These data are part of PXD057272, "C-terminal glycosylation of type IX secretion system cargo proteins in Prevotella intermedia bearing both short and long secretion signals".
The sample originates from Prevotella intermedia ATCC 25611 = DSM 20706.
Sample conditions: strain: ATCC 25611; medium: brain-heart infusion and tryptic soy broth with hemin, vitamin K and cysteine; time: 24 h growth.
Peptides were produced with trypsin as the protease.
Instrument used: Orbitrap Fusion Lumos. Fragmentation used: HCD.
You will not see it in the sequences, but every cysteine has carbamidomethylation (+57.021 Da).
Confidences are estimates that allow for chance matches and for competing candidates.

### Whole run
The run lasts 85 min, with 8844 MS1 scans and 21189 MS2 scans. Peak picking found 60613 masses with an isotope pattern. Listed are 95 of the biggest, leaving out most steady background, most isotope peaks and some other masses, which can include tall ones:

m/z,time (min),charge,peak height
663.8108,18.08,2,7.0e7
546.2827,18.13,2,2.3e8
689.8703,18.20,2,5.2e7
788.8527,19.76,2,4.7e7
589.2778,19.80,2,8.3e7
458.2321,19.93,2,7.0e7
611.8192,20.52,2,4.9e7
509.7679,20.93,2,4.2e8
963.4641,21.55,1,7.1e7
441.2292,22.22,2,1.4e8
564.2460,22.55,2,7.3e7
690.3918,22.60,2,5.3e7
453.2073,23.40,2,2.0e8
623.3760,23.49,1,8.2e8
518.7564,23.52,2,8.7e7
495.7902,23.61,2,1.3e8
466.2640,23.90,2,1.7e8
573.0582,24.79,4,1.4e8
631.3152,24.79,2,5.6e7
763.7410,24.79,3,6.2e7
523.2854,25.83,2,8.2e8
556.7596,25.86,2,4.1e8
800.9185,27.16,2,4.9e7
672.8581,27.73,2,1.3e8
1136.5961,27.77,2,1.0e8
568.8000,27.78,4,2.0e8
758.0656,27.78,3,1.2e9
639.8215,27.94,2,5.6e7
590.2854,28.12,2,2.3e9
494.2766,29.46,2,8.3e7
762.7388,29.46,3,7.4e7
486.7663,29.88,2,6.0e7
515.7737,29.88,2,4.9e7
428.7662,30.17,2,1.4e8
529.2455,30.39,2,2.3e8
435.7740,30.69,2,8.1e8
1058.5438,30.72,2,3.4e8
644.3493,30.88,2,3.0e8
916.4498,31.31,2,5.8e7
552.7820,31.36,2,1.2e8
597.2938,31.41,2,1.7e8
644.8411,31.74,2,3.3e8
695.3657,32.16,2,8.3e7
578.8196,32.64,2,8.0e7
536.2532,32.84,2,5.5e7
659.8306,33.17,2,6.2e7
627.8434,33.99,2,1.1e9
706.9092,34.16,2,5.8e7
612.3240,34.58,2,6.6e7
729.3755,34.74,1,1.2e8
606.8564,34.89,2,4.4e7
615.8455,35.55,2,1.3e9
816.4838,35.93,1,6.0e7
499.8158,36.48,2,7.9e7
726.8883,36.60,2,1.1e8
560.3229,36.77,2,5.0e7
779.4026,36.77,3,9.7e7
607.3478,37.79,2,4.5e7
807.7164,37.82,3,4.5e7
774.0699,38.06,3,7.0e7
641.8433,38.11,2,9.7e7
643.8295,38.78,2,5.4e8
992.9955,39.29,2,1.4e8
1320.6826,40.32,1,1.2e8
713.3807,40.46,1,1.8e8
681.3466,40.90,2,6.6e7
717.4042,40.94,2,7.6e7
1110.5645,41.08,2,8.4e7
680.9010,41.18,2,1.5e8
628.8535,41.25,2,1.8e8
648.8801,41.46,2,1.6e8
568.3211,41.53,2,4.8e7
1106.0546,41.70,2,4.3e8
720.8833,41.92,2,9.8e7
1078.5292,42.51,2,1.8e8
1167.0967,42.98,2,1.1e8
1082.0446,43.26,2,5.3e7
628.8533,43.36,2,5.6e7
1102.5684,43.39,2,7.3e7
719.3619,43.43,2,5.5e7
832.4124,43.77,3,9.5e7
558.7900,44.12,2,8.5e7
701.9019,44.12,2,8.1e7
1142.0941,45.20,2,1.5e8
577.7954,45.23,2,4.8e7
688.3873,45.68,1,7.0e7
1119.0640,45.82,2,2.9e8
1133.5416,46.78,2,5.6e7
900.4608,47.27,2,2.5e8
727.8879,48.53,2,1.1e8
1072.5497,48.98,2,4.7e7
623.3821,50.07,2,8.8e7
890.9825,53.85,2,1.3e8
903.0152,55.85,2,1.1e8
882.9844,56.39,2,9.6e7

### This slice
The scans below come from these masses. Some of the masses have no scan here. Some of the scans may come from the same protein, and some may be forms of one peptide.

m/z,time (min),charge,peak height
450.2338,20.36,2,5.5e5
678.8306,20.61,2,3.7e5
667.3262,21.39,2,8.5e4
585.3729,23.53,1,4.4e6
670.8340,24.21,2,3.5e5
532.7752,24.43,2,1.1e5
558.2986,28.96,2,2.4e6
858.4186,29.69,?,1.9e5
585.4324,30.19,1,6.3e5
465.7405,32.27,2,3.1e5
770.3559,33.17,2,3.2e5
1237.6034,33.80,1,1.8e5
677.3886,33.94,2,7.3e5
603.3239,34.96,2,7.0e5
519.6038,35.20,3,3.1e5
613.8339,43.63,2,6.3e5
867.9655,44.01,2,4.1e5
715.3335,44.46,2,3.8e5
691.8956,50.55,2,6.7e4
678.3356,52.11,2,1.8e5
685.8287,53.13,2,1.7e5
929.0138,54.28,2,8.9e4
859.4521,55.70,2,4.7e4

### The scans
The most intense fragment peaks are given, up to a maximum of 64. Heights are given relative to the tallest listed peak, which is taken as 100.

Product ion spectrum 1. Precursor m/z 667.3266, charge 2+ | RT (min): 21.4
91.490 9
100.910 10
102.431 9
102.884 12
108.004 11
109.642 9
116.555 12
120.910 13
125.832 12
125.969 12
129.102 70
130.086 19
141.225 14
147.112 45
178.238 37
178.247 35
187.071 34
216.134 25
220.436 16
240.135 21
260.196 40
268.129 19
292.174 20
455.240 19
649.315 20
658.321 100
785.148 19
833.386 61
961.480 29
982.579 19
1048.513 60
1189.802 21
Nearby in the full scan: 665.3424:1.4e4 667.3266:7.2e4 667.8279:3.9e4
Top hit: no confident match

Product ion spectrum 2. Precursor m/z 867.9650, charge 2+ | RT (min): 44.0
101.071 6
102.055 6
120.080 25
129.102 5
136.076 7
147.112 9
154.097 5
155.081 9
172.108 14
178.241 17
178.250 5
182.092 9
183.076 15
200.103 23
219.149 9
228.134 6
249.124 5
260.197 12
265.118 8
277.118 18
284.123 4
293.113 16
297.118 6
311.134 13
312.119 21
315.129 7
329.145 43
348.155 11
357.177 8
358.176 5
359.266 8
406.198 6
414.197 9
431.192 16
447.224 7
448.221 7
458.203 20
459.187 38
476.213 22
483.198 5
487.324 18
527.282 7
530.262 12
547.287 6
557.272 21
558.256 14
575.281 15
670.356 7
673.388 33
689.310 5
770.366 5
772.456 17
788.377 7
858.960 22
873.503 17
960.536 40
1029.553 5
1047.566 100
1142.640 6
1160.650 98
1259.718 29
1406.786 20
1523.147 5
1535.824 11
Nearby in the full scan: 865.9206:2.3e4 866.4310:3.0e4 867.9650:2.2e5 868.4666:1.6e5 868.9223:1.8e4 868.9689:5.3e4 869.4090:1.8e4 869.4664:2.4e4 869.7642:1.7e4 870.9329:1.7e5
Top hit: QAEFVISSTVGEQVIK
ID confidence: high, 99%
Protein: Peptidase (CLI71_03815, A0A2A6EGU5)
Labelled peaks:
101.071 6 a1
102.055 6 E immonium
120.080 25 F immonium
129.102 5 y1-H2O
136.076 7 ?
147.112 9 y1
154.097 5 ?
155.081 9 ?
172.108 14 a2
178.241 17 ?
178.250 5 ?
182.092 9 b2-H2O
183.076 15 b2-NH3
200.103 23 b2
219.149 9 ?
228.134 6 int. QV
249.124 5 int. EF-CO
260.197 12 y2
265.118 8 ?
277.118 18 int. EF
284.123 4 ?
293.113 16 ?
297.118 6 int. GEQ-H2O
311.134 13 b3-H2O
312.119 21 b3-NH3
315.129 7 int. GEQ
329.145 43 b3
348.155 11 int. AEF
357.177 8 int. EQV
358.176 5 ?
359.266 8 y3
406.198 6 ?
414.197 9 int. VGEQ
431.192 16 ?
447.224 7 int. AEFV
448.221 7 a4
458.203 20 b4-H2O
459.187 38 b4-NH3
476.213 22 b4
483.198 5 ?
487.324 18 y4
527.282 7 ?
530.262 12 ?
547.287 6 a5
557.272 21 b5-H2O
558.256 14 b5-NH3
575.281 15 b5
670.356 7 b6-H2O
673.388 33 y6
689.310 5 ?
770.366 5 ?
772.456 17 y7
788.377 7 ?
858.960 22 precursor-H2O^2
873.503 17 y8
960.536 40 y9
1029.553 5 y10-H2O
1047.566 100 y10
1142.640 6 y11-H2O
1160.650 98 y11
1259.718 29 y12
1406.786 20 y13
1523.147 5 ?
1535.824 11 y14

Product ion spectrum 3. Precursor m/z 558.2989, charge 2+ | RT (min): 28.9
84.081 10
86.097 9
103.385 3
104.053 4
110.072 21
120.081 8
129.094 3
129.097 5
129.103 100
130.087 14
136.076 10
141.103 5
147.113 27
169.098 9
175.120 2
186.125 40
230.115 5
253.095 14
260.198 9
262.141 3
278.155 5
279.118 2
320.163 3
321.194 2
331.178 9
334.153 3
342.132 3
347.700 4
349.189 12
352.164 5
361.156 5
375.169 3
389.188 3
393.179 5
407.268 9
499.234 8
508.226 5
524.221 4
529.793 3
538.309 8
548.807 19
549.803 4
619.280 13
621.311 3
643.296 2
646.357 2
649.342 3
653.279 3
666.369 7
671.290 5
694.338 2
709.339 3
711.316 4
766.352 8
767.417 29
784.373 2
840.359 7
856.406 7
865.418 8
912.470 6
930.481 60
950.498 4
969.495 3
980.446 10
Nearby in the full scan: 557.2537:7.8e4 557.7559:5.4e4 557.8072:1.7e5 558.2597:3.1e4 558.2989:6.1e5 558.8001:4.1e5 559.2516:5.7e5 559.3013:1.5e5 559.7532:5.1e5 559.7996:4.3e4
Top hit: GKYTQMFIK
ID confidence: high, 99%
Protein: Peptidase (CLI71_03815, A0A2A6EGU5)
Labelled peaks:
84.081 10 K-NH3 immonium
86.097 9 L/I immonium
103.385 3 ?
104.053 4 M immonium
110.072 21 ?
120.081 8 F immonium
129.094 3 ?
129.097 5 ?
129.103 100 y1-H2O
130.087 14 y1-NH3
136.076 10 Y immonium
141.103 5 ?
147.113 27 y1
169.098 9 b2-NH3
175.120 2 ?
186.125 40 b2
230.115 5 int. TQ
253.095 14 ?
260.198 9 y2
262.141 3 ?
278.155 5 ?
279.118 2 int. MF
320.163 3 ?
321.194 2 a3
331.178 9 b3-H2O
334.153 3 ?
342.132 3 ?
347.700 4 ?
349.189 12 b3
352.164 5 ?
361.156 5 int. TQM
375.169 3 int. YTQ-H2O
389.188 3 ?
393.179 5 int. YTQ
407.268 9 y3
499.234 8 ?
508.226 5 int. TQMF
524.221 4 int. YTQM
529.793 3 y8^2
538.309 8 y4
548.807 19 ?
549.803 4 ?
619.280 13 ?
621.311 3 ?
643.296 2 ?
646.357 2 ?
649.342 3 y5-NH3
653.279 3 ?
666.369 7 y5
671.290 5 ?
694.338 2 ?
709.339 3 b6
711.316 4 ?
766.352 8 ?
767.417 29 y6
784.373 2 ?
840.359 7 ?
856.406 7 b7
865.418 8 ?
912.470 6 y7-H2O
930.481 60 y7
950.498 4 ?
969.495 3 b8
980.446 10 ?

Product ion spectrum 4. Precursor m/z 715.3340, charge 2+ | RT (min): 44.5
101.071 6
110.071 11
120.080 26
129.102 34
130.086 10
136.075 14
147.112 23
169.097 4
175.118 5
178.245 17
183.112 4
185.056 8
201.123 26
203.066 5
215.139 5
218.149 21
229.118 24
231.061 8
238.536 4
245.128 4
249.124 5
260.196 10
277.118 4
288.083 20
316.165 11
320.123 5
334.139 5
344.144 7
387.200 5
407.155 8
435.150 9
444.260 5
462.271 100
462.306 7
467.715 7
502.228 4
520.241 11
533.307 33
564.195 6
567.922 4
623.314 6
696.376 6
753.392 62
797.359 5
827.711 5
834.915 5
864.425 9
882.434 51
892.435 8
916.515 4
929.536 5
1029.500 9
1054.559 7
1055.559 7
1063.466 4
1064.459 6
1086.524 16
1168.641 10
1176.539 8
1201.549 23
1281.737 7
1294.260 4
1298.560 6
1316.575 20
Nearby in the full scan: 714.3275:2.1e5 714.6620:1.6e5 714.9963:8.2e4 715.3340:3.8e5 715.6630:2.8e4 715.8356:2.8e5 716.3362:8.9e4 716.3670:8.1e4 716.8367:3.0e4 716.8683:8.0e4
Top hit: IDDGFEGYAPFAK
ID confidence: high, 99%
Protein: Adhesin (CTI18_00115, A0A2G8I8P0)
Labelled peaks:
101.071 6 ?
110.071 11 ?
120.080 26 F immonium
129.102 34 y1-H2O
130.086 10 y1-NH3
136.075 14 Y immonium
147.112 23 y1
169.097 4 int. AP
175.118 5 ?
178.245 17 ?
183.112 4 ?
185.056 8 ?
201.123 26 a2
203.066 5 int. DD-CO
215.139 5 ?
218.149 21 y2
229.118 24 b2
231.061 8 int. DD
238.536 4 ?
245.128 4 int. PF
249.124 5 int. FE-CO
260.196 10 ?
277.118 4 int. FE
288.083 20 int. DDG
316.165 11 int. APF
320.123 5 int. DGF
334.139 5 int. GFE
344.144 7 b3
387.200 5 int. APFA
407.155 8 ?
435.150 9 int. DDGF
444.260 5 y4-H2O
462.271 100 y4
462.306 7 ?
467.715 7 ?
502.228 4 ?
520.241 11 ?
533.307 33 y5
564.195 6 ?
567.922 4 ?
623.314 6 ?
696.376 6 y6
753.392 62 y7
797.359 5 ?
827.711 5 ?
834.915 5 ?
864.425 9 y8-H2O
882.434 51 y8
892.435 8 ?
916.515 4 ?
929.536 5 ?
1029.500 9 y9
1054.559 7 ?
1055.559 7 ?
1063.466 4 ?
1064.459 6 ?
1086.524 16 y10
1168.641 10 ?
1176.539 8 ?
1201.549 23 y11
1281.737 7 ?
1294.260 4 ?
1298.560 6 y12-H2O
1316.575 20 y12

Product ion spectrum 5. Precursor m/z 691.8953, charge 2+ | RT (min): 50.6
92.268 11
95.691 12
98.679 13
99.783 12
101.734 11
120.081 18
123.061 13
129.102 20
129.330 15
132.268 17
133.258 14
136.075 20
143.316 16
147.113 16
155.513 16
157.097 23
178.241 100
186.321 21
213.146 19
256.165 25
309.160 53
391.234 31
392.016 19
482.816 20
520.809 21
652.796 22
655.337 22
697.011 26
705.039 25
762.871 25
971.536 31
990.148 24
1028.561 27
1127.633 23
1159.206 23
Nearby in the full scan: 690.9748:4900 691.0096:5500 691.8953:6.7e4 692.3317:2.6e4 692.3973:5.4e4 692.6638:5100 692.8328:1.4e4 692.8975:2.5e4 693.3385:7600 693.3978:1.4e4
Top hit: GVVVGPCIPLPFK
ID confidence: high, 99%
Protein: Adhesin (CTI18_00115, A0A2G8I8P0)
Labelled peaks:
92.268 11 ?
95.691 12 ?
98.679 13 ?
99.783 12 ?
101.734 11 ?
120.081 18 F immonium
123.061 13 ?
129.102 20 a2
129.330 15 ?
132.268 17 ?
133.258 14 ?
136.075 20 ?
143.316 16 ?
147.113 16 y1
155.513 16 ?
157.097 23 b2
178.241 100 ?
186.321 21 ?
213.146 19 ?
256.165 25 b3
309.160 53 ?
391.234 31 y3
392.016 19 ?
482.816 20 ?
520.809 21 ?
652.796 22 ?
655.337 22 ?
697.011 26 ?
705.039 25 ?
762.871 25 ?
971.536 31 y8
990.148 24 ?
1028.561 27 y9
1127.633 23 y10
1159.206 23 ?

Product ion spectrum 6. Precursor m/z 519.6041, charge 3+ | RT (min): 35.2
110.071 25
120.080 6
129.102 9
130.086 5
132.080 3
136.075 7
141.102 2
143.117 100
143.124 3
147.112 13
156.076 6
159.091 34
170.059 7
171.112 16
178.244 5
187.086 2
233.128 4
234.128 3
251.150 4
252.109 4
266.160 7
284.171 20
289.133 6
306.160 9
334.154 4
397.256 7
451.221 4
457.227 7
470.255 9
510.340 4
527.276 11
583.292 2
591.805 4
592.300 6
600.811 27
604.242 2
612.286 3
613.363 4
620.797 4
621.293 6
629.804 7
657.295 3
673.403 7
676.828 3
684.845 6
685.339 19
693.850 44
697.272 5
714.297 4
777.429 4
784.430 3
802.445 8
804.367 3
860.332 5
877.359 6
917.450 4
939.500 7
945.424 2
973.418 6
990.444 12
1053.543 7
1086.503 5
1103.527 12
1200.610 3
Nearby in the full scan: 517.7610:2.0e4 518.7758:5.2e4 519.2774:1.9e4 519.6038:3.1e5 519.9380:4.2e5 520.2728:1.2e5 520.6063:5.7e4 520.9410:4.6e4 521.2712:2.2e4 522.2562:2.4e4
Top hit: GIWFNHEYILHK
ID confidence: high, 99%
Protein: Glutamate--tRNA ligase (gltX, A0A2A6EF76)
Labelled peaks:
110.071 25 H immonium
120.080 6 F immonium
129.102 9 y1-H2O
130.086 5 y1-NH3
132.080 3 ?
136.075 7 Y immonium
141.102 2 ?
143.117 100 a2
143.124 3 ?
147.112 13 y1
156.076 6 ?
159.091 34 W immonium
170.059 7 ?
171.112 16 b2
178.244 5 ?
187.086 2 ?
233.128 4 ?
234.128 3 ?
251.150 4 int. LH
252.109 4 int. NH
266.160 7 y2-H2O
284.171 20 y2
289.133 6 ?
306.160 9 int. WF-CO
334.154 4 int. WF
397.256 7 y3
451.221 4 ?
457.227 7 ?
470.255 9 y7^2
510.340 4 y4
527.276 11 y8^2
583.292 2 ?
591.805 4 y9-H2O^2
592.300 6 y9-NH3^2
600.811 27 y9^2
604.242 2 ?
612.286 3 ?
613.363 4 ?
620.797 4 ?
621.293 6 ?
629.804 7 ?
657.295 3 ?
673.403 7 y5
676.828 3 ?
684.845 6 y10-H2O^2
685.339 19 y10-NH3^2
693.850 44 y10^2
697.272 5 ?
714.297 4 ?
777.429 4 ?
784.430 3 y6-H2O
802.445 8 y6
804.367 3 ?
860.332 5 ?
877.359 6 ?
917.450 4 ?
939.500 7 y7
945.424 2 ?
973.418 6 ?
990.444 12 ?
1053.543 7 y8
1086.503 5 ?
1103.527 12 ?
1200.610 3 y9

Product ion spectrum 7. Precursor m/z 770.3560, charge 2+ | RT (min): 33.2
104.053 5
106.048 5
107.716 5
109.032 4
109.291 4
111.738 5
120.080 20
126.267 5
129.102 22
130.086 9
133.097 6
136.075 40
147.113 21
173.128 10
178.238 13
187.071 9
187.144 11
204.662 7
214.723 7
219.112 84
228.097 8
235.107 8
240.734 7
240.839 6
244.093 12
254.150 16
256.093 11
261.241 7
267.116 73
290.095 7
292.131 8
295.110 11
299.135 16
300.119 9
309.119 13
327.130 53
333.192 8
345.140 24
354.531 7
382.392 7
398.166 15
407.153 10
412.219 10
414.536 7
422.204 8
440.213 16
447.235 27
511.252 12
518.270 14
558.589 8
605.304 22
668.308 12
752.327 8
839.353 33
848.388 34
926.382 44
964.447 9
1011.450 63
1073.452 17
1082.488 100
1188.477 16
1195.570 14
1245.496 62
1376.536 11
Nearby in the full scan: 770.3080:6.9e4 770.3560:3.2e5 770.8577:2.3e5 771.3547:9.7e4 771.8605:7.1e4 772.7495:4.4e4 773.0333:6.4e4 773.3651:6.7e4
Top hit: ADGTIAYNESANWK
ID confidence: high, 99%
Protein: Adhesin (CTI18_00115, A0A2G8I8P0)
Labelled peaks:
104.053 5 ?
106.048 5 ?
107.716 5 ?
109.032 4 ?
109.291 4 ?
111.738 5 ?
120.080 20 ?
126.267 5 ?
129.102 22 y1-H2O
130.086 9 y1-NH3
133.097 6 ?
136.075 40 Y immonium
147.113 21 y1
173.128 10 ?
178.238 13 ?
187.071 9 b2
187.144 11 ?
204.662 7 ?
214.723 7 ?
219.112 84 ?
228.097 8 ?
235.107 8 int. AY
240.734 7 ?
240.839 6 ?
244.093 12 b3
254.150 16 ?
256.093 11 ?
261.241 7 ?
267.116 73 ?
290.095 7 ?
292.131 8 ?
295.110 11 ?
299.135 16 ?
300.119 9 ?
309.119 13 ?
327.130 53 b4-H2O
333.192 8 y2
345.140 24 b4
354.531 7 ?
382.392 7 ?
398.166 15 ?
407.153 10 int. YNE
412.219 10 ?
414.536 7 ?
422.204 8 ?
440.213 16 b5-H2O
447.235 27 y3
511.252 12 b6-H2O
518.270 14 y4
558.589 8 ?
605.304 22 y5
668.308 12 ?
752.327 8 ?
839.353 33 ?
848.388 34 y7
926.382 44 ?
964.447 9 ?
1011.450 63 y8
1073.452 17 ?
1082.488 100 y9
1188.477 16 ?
1195.570 14 y10
1245.496 62 ?
1376.536 11 ?

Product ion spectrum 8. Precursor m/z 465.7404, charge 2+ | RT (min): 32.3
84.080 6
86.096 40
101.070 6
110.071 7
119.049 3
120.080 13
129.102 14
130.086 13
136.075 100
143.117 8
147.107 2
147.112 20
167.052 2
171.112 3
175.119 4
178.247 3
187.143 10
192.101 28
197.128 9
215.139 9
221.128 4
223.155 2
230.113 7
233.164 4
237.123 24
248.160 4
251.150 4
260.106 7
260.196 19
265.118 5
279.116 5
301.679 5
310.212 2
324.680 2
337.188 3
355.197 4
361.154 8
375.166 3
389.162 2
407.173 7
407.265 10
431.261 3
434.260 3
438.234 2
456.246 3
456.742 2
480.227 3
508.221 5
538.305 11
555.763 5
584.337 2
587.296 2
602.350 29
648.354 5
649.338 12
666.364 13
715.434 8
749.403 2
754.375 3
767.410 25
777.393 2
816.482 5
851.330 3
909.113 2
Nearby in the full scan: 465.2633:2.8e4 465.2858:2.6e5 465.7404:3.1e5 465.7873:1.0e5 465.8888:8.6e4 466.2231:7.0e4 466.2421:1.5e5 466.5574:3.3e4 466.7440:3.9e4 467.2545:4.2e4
Against scan 3, this peptide measures about 185.12 Da lighter. The peaks in common include scan 3's y1, y2, y3, y4, y5 and y6.
Top hit: YTQMFIK
ID confidence: high, 99%
Protein: Peptidase (CLI71_03815, A0A2A6EGU5)
Labelled peaks:
84.080 6 K-NH3 immonium
86.096 40 L/I immonium
101.070 6 Q immonium
110.071 7 ?
119.049 3 ?
120.080 13 F immonium
129.102 14 y1-H2O
130.086 13 y1-NH3
136.075 100 Y immonium
143.117 8 ?
147.107 2 ?
147.112 20 y1
167.052 2 ?
171.112 3 ?
175.119 4 ?
178.247 3 ?
187.143 10 ?
192.101 28 ?
197.128 9 ?
215.139 9 ?
221.128 4 ?
223.155 2 ?
230.113 7 int. TQ
233.164 4 ?
237.123 24 a2
248.160 4 ?
251.150 4 ?
260.106 7 int. QM
260.196 19 y2
265.118 5 b2
279.116 5 int. MF
301.679 5 ?
310.212 2 ?
324.680 2 ?
337.188 3 ?
355.197 4 ?
361.154 8 int. TQM
375.166 3 b3-H2O
389.162 2 ?
407.173 7 int. QMF
407.265 10 y3
431.261 3 ?
434.260 3 ?
438.234 2 ?
456.246 3 ?
456.742 2 ?
480.227 3 ?
508.221 5 int. TQMF
538.305 11 y4
555.763 5 ?
584.337 2 ?
587.296 2 ?
602.350 29 ?
648.354 5 ?
649.338 12 y5-NH3
666.364 13 y5
715.434 8 ?
749.403 2 y6-H2O
754.375 3 ?
767.410 25 y6
777.393 2 ?
816.482 5 ?
851.330 3 ?
909.113 2 ?
Probably mixed in: ITIPASVTK, 2+, precursor 465.29. Ions: 215.14 (b2); 248.16 (y2); 434.26 (y4); 602.35 (y6); 715.43 (y7); 816.48 (y8)

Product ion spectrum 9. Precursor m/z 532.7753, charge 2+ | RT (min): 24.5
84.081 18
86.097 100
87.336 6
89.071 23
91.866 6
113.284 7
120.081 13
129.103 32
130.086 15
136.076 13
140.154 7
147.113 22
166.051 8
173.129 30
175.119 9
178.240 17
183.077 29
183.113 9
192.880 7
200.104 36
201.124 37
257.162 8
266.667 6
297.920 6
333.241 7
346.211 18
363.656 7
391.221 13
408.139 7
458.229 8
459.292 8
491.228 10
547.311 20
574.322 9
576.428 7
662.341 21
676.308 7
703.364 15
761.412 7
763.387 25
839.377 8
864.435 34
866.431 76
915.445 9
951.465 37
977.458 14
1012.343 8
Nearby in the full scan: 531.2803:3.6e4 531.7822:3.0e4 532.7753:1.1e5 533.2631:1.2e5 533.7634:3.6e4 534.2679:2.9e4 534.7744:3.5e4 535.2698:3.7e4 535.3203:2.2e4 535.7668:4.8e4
Top hit: ISTTDGVE[+14.0157]TK
ID confidence: fairly high, 90%
Protein: Adhesin (CTI18_00115, A0A2G8I8P0)
Labelled peaks:
84.081 18 K-NH3 immonium
86.097 100 L/I immonium
87.336 6 ?
89.071 23 ?
91.866 6 ?
113.284 7 ?
120.081 13 ?
129.103 32 y1-H2O
130.086 15 y1-NH3
136.076 13 ?
140.154 7 ?
147.113 22 y1
166.051 8 ?
173.129 30 a2
175.119 9 ?
178.240 17 ?
183.077 29 ?
183.113 9 b2-H2O
192.880 7 ?
200.104 36 ?
201.124 37 b2
257.162 8 ?
266.667 6 ?
297.920 6 ?
333.241 7 ?
346.211 18 ?
363.656 7 ?
391.221 13 y3
408.139 7 ?
458.229 8 ?
459.292 8 ?
491.228 10 ?
547.311 20 y5
574.322 9 ?
576.428 7 ?
662.341 21 y6
676.308 7 ?
703.364 15 ?
761.412 7 ?
763.387 25 y7
839.377 8 ?
864.435 34 y8
866.431 76 ?
915.445 9 ?
951.465 37 y9
977.458 14 ?
1012.343 8 ?

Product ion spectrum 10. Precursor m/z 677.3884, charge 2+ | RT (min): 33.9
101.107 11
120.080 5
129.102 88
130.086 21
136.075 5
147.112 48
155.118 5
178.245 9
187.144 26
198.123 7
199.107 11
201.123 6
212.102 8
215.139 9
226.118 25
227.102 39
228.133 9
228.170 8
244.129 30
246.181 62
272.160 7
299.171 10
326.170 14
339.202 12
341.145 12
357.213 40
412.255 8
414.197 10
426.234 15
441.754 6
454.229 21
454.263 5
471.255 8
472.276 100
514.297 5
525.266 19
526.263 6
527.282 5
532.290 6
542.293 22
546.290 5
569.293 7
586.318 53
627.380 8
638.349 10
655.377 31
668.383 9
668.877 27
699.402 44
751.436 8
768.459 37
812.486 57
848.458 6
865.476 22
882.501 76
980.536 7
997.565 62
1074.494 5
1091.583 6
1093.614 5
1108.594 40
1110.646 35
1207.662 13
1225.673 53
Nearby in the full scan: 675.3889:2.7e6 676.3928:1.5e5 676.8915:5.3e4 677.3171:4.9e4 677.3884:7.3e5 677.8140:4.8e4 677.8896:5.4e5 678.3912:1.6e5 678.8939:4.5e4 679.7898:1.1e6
Top hit: KDINALLNPEVK
ID confidence: high, 99%
Protein: Peptidase (CLI71_03815, A0A2A6EGU5)
Labelled peaks:
101.107 11 a1
120.080 5 ?
129.102 88 y1-H2O
130.086 21 y1-NH3
136.075 5 ?
147.112 48 y1
155.118 5 ?
178.245 9 ?
187.144 26 ?
198.123 7 ?
199.107 11 ?
201.123 6 ?
212.102 8 int. NP
215.139 9 ?
226.118 25 b2-H2O
227.102 39 b2-NH3
228.133 9 int. IN
228.170 8 y2-H2O
244.129 30 b2
246.181 62 y2
272.160 7 ?
299.171 10 int. INA
326.170 14 int. PEV
339.202 12 b3-H2O
341.145 12 int. NPE
357.213 40 b3
412.255 8 int. INAL
414.197 10 int. DINA
426.234 15 ?
441.754 6 b8^2
454.229 21 b4-NH3
454.263 5 y4-H2O
471.255 8 b4
472.276 100 y4
514.297 5 a5
525.266 19 b5-NH3
526.263 6 ?
527.282 5 ?
532.290 6 ?
542.293 22 b5
546.290 5 b10-NH3^2
569.293 7 y5-NH3
586.318 53 y5
627.380 8 a6
638.349 10 b6-NH3
655.377 31 b6
668.383 9 precursor-H2O^2
668.877 27 precursor-NH3^2
699.402 44 y6
751.436 8 b7-NH3
768.459 37 b7
812.486 57 y7
848.458 6 ?
865.476 22 b8-NH3
882.501 76 b8
980.536 7 y9-NH3
997.565 62 y9
1074.494 5 ?
1091.583 6 ?
1093.614 5 y10-NH3
1108.594 40 b10
1110.646 35 y10
1207.662 13 b11
1225.673 53 y11

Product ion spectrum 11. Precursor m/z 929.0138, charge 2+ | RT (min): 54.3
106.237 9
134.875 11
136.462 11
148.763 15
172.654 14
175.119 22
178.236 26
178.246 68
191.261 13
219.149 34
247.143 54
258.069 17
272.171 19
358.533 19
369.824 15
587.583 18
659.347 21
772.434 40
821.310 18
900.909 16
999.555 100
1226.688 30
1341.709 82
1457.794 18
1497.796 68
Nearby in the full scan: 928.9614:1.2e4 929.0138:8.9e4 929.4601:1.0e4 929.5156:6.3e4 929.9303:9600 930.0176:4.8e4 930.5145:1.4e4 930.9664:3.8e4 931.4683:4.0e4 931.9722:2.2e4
Top hit: VFIGVDNINIINQLER
ID confidence: high, 99%
Protein: Adhesin (CTI18_00115, A0A2G8I8P0)
Labelled peaks:
106.237 9 ?
134.875 11 ?
136.462 11 ?
148.763 15 ?
172.654 14 ?
175.119 22 y1
178.236 26 ?
178.246 68 ?
191.261 13 ?
219.149 34 a2
247.143 54 b2
258.069 17 ?
272.171 19 ?
358.533 19 ?
369.824 15 ?
587.583 18 ?
659.347 21 y5
772.434 40 y6
821.310 18 ?
900.909 16 ?
999.555 100 y8
1226.688 30 y10
1341.709 82 y11
1457.794 18 ?
1497.796 68 y13

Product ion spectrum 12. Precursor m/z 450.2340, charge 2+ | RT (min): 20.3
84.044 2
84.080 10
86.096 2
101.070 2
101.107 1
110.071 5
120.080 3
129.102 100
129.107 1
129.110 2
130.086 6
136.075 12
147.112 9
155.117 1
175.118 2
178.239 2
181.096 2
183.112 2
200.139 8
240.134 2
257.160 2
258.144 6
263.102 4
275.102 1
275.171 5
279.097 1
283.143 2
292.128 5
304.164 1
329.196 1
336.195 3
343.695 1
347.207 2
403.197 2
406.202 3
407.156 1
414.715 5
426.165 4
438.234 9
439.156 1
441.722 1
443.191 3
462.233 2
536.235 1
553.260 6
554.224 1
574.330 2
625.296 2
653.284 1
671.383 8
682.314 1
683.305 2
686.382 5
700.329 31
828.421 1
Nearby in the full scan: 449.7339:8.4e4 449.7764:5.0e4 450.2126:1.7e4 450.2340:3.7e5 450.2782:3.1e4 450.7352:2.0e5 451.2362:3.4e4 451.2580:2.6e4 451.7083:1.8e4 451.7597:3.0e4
Top hit: AKFDYQK
ID confidence: high, 99%
Protein: Glutamate--tRNA ligase (gltX, A0A2A6EF76)
Labelled peaks:
84.044 2 Q-NH3 immonium
84.080 10 K-NH3 immonium
86.096 2 ?
101.070 2 Q immonium
101.107 1 K immonium
110.071 5 ?
120.080 3 F immonium
129.102 100 y1-H2O
129.107 1 ?
129.110 2 ?
130.086 6 y1-NH3
136.075 12 Y immonium
147.112 9 y1
155.117 1 ?
175.118 2 ?
178.239 2 ?
181.096 2 ?
183.112 2 b2-NH3
200.139 8 b2
240.134 2 ?
257.160 2 y2-H2O
258.144 6 y2-NH3
263.102 4 ?
275.102 1 ?
275.171 5 y2
279.097 1 ?
283.143 2 ?
292.128 5 ?
304.164 1 ?
329.196 1 b3-H2O
336.195 3 ?
343.695 1 ?
347.207 2 b3
403.197 2 ?
406.202 3 y6-NH3^2
407.156 1 int. DYQ
414.715 5 y6^2
426.165 4 int. FDY
438.234 9 y3
439.156 1 ?
441.722 1 precursor-NH3^2
443.191 3 ?
462.233 2 b4
536.235 1 y4-NH3
553.260 6 y4
554.224 1 int. FDYQ
574.330 2 ?
625.296 2 b5
653.284 1 ?
671.383 8 ?
682.314 1 y5-H2O
683.305 2 y5-NH3
686.382 5 ?
700.329 31 y5
828.421 1 y6

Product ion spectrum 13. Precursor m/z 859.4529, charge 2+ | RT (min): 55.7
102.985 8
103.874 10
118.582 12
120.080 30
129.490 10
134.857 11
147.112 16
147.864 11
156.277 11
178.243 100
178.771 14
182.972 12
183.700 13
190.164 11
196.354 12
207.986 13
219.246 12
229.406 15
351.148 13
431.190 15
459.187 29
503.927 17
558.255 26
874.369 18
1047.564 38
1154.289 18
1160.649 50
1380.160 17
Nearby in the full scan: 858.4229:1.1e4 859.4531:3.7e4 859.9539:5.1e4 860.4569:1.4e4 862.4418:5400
Relative to scan 2, this peptide measures about 17.02 Da lighter. Shared peaks include scan 2's y1, y10 and y11. Moved by the same mass: scan 2's b4 to 459.19, b5 to 558.26.
Top hit: [-17.0265]-QAEFVISSTVGEQVIK
ID confidence: fairly high, 90%
Protein: Peptidase (CLI71_03815, A0A2A6EGU5)
Labelled peaks:
102.985 8 ?
103.874 10 ?
118.582 12 ?
120.080 30 F immonium
129.490 10 ?
134.857 11 ?
147.112 16 y1
147.864 11 ?
156.277 11 ?
178.243 100 ?
178.771 14 ?
182.972 12 ?
183.700 13 ?
190.164 11 ?
196.354 12 ?
207.986 13 ?
219.246 12 ?
229.406 15 ?
351.148 13 ?
431.190 15 a4
459.187 29 b4
503.927 17 ?
558.255 26 b5
874.369 18 ?
1047.564 38 y10
1154.289 18 ?
1160.649 50 y11
1380.160 17 ?

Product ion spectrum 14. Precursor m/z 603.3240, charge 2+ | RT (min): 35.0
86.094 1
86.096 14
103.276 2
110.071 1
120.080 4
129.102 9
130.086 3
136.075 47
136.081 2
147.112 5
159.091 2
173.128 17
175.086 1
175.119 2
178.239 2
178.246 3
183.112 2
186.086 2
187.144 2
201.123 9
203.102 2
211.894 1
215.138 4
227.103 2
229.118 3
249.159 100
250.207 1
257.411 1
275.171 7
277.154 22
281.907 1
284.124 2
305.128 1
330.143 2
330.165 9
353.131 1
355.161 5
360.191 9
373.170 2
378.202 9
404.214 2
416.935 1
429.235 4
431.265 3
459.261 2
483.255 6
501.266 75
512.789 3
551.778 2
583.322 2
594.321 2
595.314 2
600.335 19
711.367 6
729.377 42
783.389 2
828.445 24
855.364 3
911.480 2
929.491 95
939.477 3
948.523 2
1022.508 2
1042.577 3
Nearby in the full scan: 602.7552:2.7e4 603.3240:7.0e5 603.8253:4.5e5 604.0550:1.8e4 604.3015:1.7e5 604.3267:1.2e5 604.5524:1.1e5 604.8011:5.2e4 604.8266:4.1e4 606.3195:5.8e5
Top hit: YITVEVPEGAK
ID confidence: high, 99%
Protein: Adhesin (CTI18_00115, A0A2G8I8P0)
Labelled peaks:
86.094 1 ?
86.096 14 L/I immonium
103.276 2 ?
110.071 1 ?
120.080 4 ?
129.102 9 y1-H2O
130.086 3 y1-NH3
136.075 47 Y immonium
136.081 2 ?
147.112 5 y1
159.091 2 ?
173.128 17 ?
175.086 1 ?
175.119 2 ?
178.239 2 ?
178.246 3 ?
183.112 2 ?
186.086 2 ?
187.144 2 int. IT-CO
201.123 9 y2-NH3
203.102 2 ?
211.894 1 ?
215.138 4 int. IT
227.103 2 int. PE
229.118 3 int. VE
249.159 100 a2
250.207 1 ?
257.411 1 ?
275.171 7 y3
277.154 22 b2
281.907 1 ?
284.124 2 int. PEG
305.128 1 ?
330.143 2 ?
330.165 9 int. TVE
353.131 1 ?
355.161 5 int. PEGA
360.191 9 b3-H2O
373.170 2 ?
378.202 9 b3
404.214 2 y4
416.935 1 ?
429.235 4 int. TVEV
431.265 3 ?
459.261 2 b4-H2O
483.255 6 y5-H2O
501.266 75 y5
512.789 3 y10-H2O^2
551.778 2 ?
583.322 2 ?
594.321 2 precursor-H2O^2
595.314 2 ?
600.335 19 y6
711.367 6 y7-H2O
729.377 42 y7
783.389 2 ?
828.445 24 y8
855.364 3 ?
911.480 2 y9-H2O
929.491 95 y9
939.477 3 ?
948.523 2 ?
1022.508 2 ?
1042.577 3 y10

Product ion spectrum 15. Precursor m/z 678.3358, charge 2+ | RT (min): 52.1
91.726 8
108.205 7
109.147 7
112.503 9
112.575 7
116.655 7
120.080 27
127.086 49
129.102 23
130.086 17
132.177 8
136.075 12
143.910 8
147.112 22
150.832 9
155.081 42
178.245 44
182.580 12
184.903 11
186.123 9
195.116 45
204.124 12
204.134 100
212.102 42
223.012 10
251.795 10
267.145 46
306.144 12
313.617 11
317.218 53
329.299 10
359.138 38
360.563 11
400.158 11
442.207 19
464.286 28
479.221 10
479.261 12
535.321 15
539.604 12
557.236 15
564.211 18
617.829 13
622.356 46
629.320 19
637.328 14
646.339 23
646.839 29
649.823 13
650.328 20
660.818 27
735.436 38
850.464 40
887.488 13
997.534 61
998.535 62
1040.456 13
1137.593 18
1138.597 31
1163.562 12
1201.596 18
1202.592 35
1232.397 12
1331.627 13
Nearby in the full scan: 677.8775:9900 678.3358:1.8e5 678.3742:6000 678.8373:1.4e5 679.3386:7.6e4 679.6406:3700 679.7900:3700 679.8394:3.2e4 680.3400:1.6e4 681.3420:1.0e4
Top hit: GPGM[+15.9949]FDISAFLGK
ID confidence: high, 99%
Protein: Glutamate--tRNA ligase (gltX, A0A2A6EF76)
Labelled peaks:
91.726 8 ?
108.205 7 ?
109.147 7 ?
112.503 9 ?
112.575 7 ?
116.655 7 ?
120.080 27 F immonium
127.086 49 a2
129.102 23 y1-H2O
130.086 17 y1-NH3
132.177 8 ?
136.075 12 ?
143.910 8 ?
147.112 22 y1
150.832 9 ?
155.081 42 b2
178.245 44 ?
182.580 12 ?
184.903 11 ?
186.123 9 y2-H2O
195.116 45 ?
204.124 12 ?
204.134 100 y2
212.102 42 b3
223.012 10 ?
251.795 10 ?
267.145 46 ?
306.144 12 int. SAF
313.617 11 ?
317.218 53 y3
329.299 10 ?
359.138 38 b4
360.563 11 ?
400.158 11 ?
442.207 19 b5-CH4SO
464.286 28 y4
479.221 10 ?
479.261 12 ?
535.321 15 y5
539.604 12 ?
557.236 15 b6-CH4SO
564.211 18 int. PGM[+15.9949]FD
617.829 13 y12-CH4SO^2
622.356 46 y6
629.320 19 ?
637.328 14 ?
646.339 23 precursor-CH4SO^2
646.839 29 precursor-CH4SO^2+i
649.823 13 y12^2
650.328 20 y12^2+i
660.818 27 ?
735.436 38 y7
850.464 40 y8
887.488 13 ?
997.534 61 y9
998.535 62 y9+i
1040.456 13 ?
1137.593 18 y11-CH4SO
1138.597 31 ?
1163.562 12 ?
1201.596 18 y11
1202.592 35 ?
1232.397 12 ?
1331.627 13 ?

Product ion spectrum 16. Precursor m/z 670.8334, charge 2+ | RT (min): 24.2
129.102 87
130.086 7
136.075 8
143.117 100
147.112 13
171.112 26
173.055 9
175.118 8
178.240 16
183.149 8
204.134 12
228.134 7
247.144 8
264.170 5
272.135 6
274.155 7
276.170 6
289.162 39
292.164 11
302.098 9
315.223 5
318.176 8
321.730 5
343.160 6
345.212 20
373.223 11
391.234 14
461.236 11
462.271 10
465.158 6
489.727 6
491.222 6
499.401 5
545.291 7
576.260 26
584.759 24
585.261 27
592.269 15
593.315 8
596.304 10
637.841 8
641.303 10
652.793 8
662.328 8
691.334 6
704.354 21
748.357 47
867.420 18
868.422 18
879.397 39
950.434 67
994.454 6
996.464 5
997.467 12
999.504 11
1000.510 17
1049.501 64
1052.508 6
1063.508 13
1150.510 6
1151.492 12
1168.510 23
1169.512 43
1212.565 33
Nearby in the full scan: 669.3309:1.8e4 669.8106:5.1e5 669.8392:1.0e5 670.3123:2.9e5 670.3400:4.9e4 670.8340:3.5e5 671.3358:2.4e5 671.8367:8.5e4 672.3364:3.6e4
Top hit: KYVAMGVTSDNR
ID confidence: high, 99%
Protein: Adhesin (CTI18_00115, A0A2G8I8P0)
Labelled peaks:
129.102 87 ?
130.086 7 ?
136.075 8 Y immonium
143.117 100 ?
147.112 13 ?
171.112 26 ?
173.055 9 ?
175.118 8 y1
178.240 16 ?
183.149 8 ?
204.134 12 ?
228.134 7 ?
247.144 8 ?
264.170 5 a2
272.135 6 y2-NH3
274.155 7 b2-H2O
276.170 6 ?
289.162 39 y2
292.164 11 b2
302.098 9 ?
315.223 5 ?
318.176 8 ?
321.730 5 ?
343.160 6 ?
345.212 20 ?
373.223 11 b3-H2O
391.234 14 b3
461.236 11 ?
462.271 10 b4
465.158 6 ?
489.727 6 ?
491.222 6 y4
499.401 5 ?
545.291 7 ?
576.260 26 ?
584.759 24 ?
585.261 27 ?
592.269 15 y5
593.315 8 b5
596.304 10 ?
637.841 8 ?
641.303 10 ?
652.793 8 ?
662.328 8 precursor-NH3^2
691.334 6 y6
704.354 21 ?
748.357 47 y7
867.420 18 ?
868.422 18 ?
879.397 39 y8
950.434 67 y9
994.454 6 ?
996.464 5 ?
997.467 12 ?
999.504 11 ?
1000.510 17 ?
1049.501 64 y10
1052.508 6 b10
1063.508 13 ?
1150.510 6 ?
1151.492 12 ?
1168.510 23 ?
1169.512 43 ?
1212.565 33 y11

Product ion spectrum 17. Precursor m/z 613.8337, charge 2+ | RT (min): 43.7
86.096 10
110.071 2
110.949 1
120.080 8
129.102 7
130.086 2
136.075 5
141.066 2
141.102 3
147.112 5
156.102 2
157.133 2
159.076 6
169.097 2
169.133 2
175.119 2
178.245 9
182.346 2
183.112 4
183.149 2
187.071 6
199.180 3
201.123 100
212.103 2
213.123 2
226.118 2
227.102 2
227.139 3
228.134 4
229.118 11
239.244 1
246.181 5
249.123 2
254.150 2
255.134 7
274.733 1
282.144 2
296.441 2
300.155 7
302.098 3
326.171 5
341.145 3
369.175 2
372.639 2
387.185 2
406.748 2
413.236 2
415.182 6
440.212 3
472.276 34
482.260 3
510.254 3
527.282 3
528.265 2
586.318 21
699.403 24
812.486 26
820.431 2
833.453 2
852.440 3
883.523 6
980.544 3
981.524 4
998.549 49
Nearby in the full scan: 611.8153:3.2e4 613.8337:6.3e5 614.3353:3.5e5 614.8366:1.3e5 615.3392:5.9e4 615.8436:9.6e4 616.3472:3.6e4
Against scan 10, the neutral mass is about 127.11 Da lighter. Recurring here: that scan's y1, y2, y4, y5, y6 and y7. Shifted by that mass: that scan's b5 to 415.18 (b4 here), b6 to 528.27 (b5 here).
Top hit: DIN[+0.9840]ALLNPEVK
ID confidence: high, 99%
Protein: Peptidase (CLI71_03815, A0A2A6EGU5)
Labelled peaks:
86.096 10 L/I immonium
110.071 2 ?
110.949 1 ?
120.080 8 ?
129.102 7 y1-H2O
130.086 2 y1-NH3
136.075 5 ?
141.066 2 ?
141.102 3 ?
147.112 5 y1
156.102 2 ?
157.133 2 ?
159.076 6 int. N[+0.9840]A-CO
169.097 2 ?
169.133 2 ?
175.119 2 ?
178.245 9 ?
182.346 2 ?
183.112 4 ?
183.149 2 ?
187.071 6 int. N[+0.9840]A
199.180 3 ?
201.123 100 a2
212.103 2 int. NP
213.123 2 ?
226.118 2 ?
227.102 2 int. PE
227.139 3 ?
228.134 4 int. LN
229.118 11 b2
239.244 1 ?
246.181 5 y2
249.123 2 ?
254.150 2 ?
255.134 7 ?
274.733 1 ?
282.144 2 ?
296.441 2 ?
300.155 7 int. IN[+0.9840]A
302.098 3 ?
326.171 5 int. PEV
341.145 3 int. NPE
369.175 2 ?
372.639 2 ?
387.185 2 a4
406.748 2 y7^2
413.236 2 int. IN[+0.9840]AL
415.182 6 b4
440.212 3 int. NPEV
472.276 34 y4
482.260 3 ?
510.254 3 b5-H2O
527.282 3 ?
528.265 2 b5
586.318 21 y5
699.403 24 y6
812.486 26 y7
820.431 2 ?
833.453 2 ?
852.440 3 b8
883.523 6 y8
980.544 3 y9-H2O
981.524 4 y9-NH3
998.549 49 y9

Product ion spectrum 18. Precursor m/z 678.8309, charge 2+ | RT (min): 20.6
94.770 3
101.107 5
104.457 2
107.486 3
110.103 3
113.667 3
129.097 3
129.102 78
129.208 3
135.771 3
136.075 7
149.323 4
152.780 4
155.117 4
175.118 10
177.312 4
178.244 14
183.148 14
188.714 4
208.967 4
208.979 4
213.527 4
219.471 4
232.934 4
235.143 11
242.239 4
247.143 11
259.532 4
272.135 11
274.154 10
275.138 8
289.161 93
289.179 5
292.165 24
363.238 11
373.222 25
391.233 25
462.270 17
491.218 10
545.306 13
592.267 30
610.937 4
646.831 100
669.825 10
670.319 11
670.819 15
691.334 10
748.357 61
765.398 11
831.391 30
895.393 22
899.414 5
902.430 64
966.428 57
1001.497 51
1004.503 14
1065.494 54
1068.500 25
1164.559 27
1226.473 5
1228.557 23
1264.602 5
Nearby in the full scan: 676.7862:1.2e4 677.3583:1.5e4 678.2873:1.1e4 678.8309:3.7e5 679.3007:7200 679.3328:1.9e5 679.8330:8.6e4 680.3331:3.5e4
Relative to scan 16, this peptide measures about 16.00 Da heavier. Recurring here: scan 16's b3, b4, y1, y2, y4, y5, y6 and y7. Moved by the same mass: that scan's b10 to 1068.50, y8 to 895.39, y9 to 966.43, y10 to 1065.49, y11 to 1228.56.
Top hit: KYVAM[+15.9949]GVTSDNR
ID confidence: high, 99%
Protein: Adhesin (CTI18_00115, A0A2G8I8P0)
Labelled peaks:
94.770 3 ?
101.107 5 a1
104.457 2 ?
107.486 3 ?
110.103 3 ?
113.667 3 ?
129.097 3 ?
129.102 78 ?
129.208 3 ?
135.771 3 ?
136.075 7 Y immonium
149.323 4 ?
152.780 4 ?
155.117 4 ?
175.118 10 y1
177.312 4 ?
178.244 14 ?
183.148 14 ?
188.714 4 ?
208.967 4 ?
208.979 4 ?
213.527 4 ?
219.471 4 ?
232.934 4 ?
235.143 11 ?
242.239 4 ?
247.143 11 ?
259.532 4 ?
272.135 11 y2-NH3
274.154 10 b2-H2O
275.138 8 b2-NH3
289.161 93 y2
289.179 5 ?
292.165 24 b2
363.238 11 a3
373.222 25 b3-H2O
391.233 25 b3
462.270 17 b4
491.218 10 y4
545.306 13 b5-CH4SO
592.267 30 y5
610.937 4 ?
646.831 100 precursor-CH4SO^2
669.825 10 precursor-H2O^2
670.319 11 precursor-NH3^2
670.819 15 precursor-NH3^2+i
691.334 10 y6
748.357 61 y7
765.398 11 b7
831.391 30 y8-CH4SO
895.393 22 y8
899.414 5 ?
902.430 64 y9-CH4SO
966.428 57 y9
1001.497 51 y10-CH4SO
1004.503 14 b10-CH4SO
1065.494 54 y10
1068.500 25 b10
1164.559 27 y11-CH4SO
1226.473 5 ?
1228.557 23 y11
1264.602 5 ?

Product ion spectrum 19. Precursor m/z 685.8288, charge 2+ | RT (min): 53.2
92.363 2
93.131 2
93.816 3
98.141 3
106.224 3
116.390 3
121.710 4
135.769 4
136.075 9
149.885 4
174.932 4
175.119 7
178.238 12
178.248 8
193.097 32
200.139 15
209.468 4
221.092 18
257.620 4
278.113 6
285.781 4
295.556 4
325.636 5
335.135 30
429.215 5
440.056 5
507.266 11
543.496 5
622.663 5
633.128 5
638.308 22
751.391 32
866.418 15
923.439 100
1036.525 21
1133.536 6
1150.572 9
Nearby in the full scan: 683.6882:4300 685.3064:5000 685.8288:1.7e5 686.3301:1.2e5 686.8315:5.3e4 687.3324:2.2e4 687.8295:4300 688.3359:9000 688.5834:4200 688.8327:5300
Top hit: GYNLGDIMNAFR
ID confidence: high, 99%
Protein: Glutamate--tRNA ligase (gltX, A0A2A6EF76)
Labelled peaks:
92.363 2 ?
93.131 2 ?
93.816 3 ?
98.141 3 ?
106.224 3 ?
116.390 3 ?
121.710 4 ?
135.769 4 ?
136.075 9 Y immonium
149.885 4 ?
174.932 4 ?
175.119 7 y1
178.238 12 ?
178.248 8 ?
193.097 32 a2
200.139 15 ?
209.468 4 ?
221.092 18 b2
257.620 4 ?
278.113 6 int. YN
285.781 4 ?
295.556 4 ?
325.636 5 ?
335.135 30 b3
429.215 5 ?
440.056 5 ?
507.266 11 y4
543.496 5 ?
622.663 5 ?
633.128 5 ?
638.308 22 y5
751.391 32 y6
866.418 15 y7
923.439 100 y8
1036.525 21 y9
1133.536 6 y10-NH3
1150.572 9 y10

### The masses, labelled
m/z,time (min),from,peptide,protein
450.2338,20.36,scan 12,AKFDYQK,gltX
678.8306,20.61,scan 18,KYVAM[+15.9949]GVTSDNR,Adhesin (A0A2G8I8P0)
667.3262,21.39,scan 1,no label,-
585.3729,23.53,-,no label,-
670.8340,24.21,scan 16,KYVAMGVTSDNR,Adhesin (A0A2G8I8P0)
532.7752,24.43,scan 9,ISTTDGVE[+14.0157]TK,Adhesin (A0A2G8I8P0)
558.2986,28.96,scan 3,GKYTQMFIK,Peptidase (A0A2A6EGU5)
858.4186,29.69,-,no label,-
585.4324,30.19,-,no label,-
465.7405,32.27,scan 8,YTQMFIK,Peptidase (A0A2A6EGU5)
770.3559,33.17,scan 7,ADGTIAYNESANWK,Adhesin (A0A2G8I8P0)
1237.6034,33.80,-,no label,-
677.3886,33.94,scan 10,KDINALLNPEVK,Peptidase (A0A2A6EGU5)
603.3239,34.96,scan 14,YITVEVPEGAK,Adhesin (A0A2G8I8P0)
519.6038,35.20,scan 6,GIWFNHEYILHK,gltX
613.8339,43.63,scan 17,DIN[+0.9840]ALLNPEVK,Peptidase (A0A2A6EGU5)
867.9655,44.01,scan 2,QAEFVISSTVGEQVIK,Peptidase (A0A2A6EGU5)
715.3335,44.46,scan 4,IDDGFEGYAPFAK,Adhesin (A0A2G8I8P0)
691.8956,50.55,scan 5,GVVVGPCIPLPFK,Adhesin (A0A2G8I8P0)
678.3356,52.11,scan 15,GPGM[+15.9949]FDISAFLGK,gltX
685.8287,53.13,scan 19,GYNLGDIMNAFR,gltX
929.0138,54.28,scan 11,VFIGVDNINIINQLER,Adhesin (A0A2G8I8P0)
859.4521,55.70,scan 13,[-17.0265]-QAEFVISSTVGEQVIK,Peptidase (A0A2A6EGU5)

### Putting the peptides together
- Scans 2, 3, 8, 10, 13 and 17: 5 peptides of Peptidase (CLI71_03815, A0A2A6EGU5). These scans cover residues 852-879 and 911-919 of its 920 residues.
- Scans 4, 5, 7, 9, 11, 14, 16 and 18: 7 peptides of Adhesin (CTI18_00115, A0A2G8I8P0). These scans cover residues 202-213, 226-235, 879-891, 1047-1062, 1203-1215 and 1349-1373 of its 1514 residues.
- Scans 6, 12, 15 and 19: 4 peptides of Glutamate--tRNA ligase (gltX, A0A2A6EF76). These scans cover residues 337-355, 458-469 and 478-490 of its 505 residues.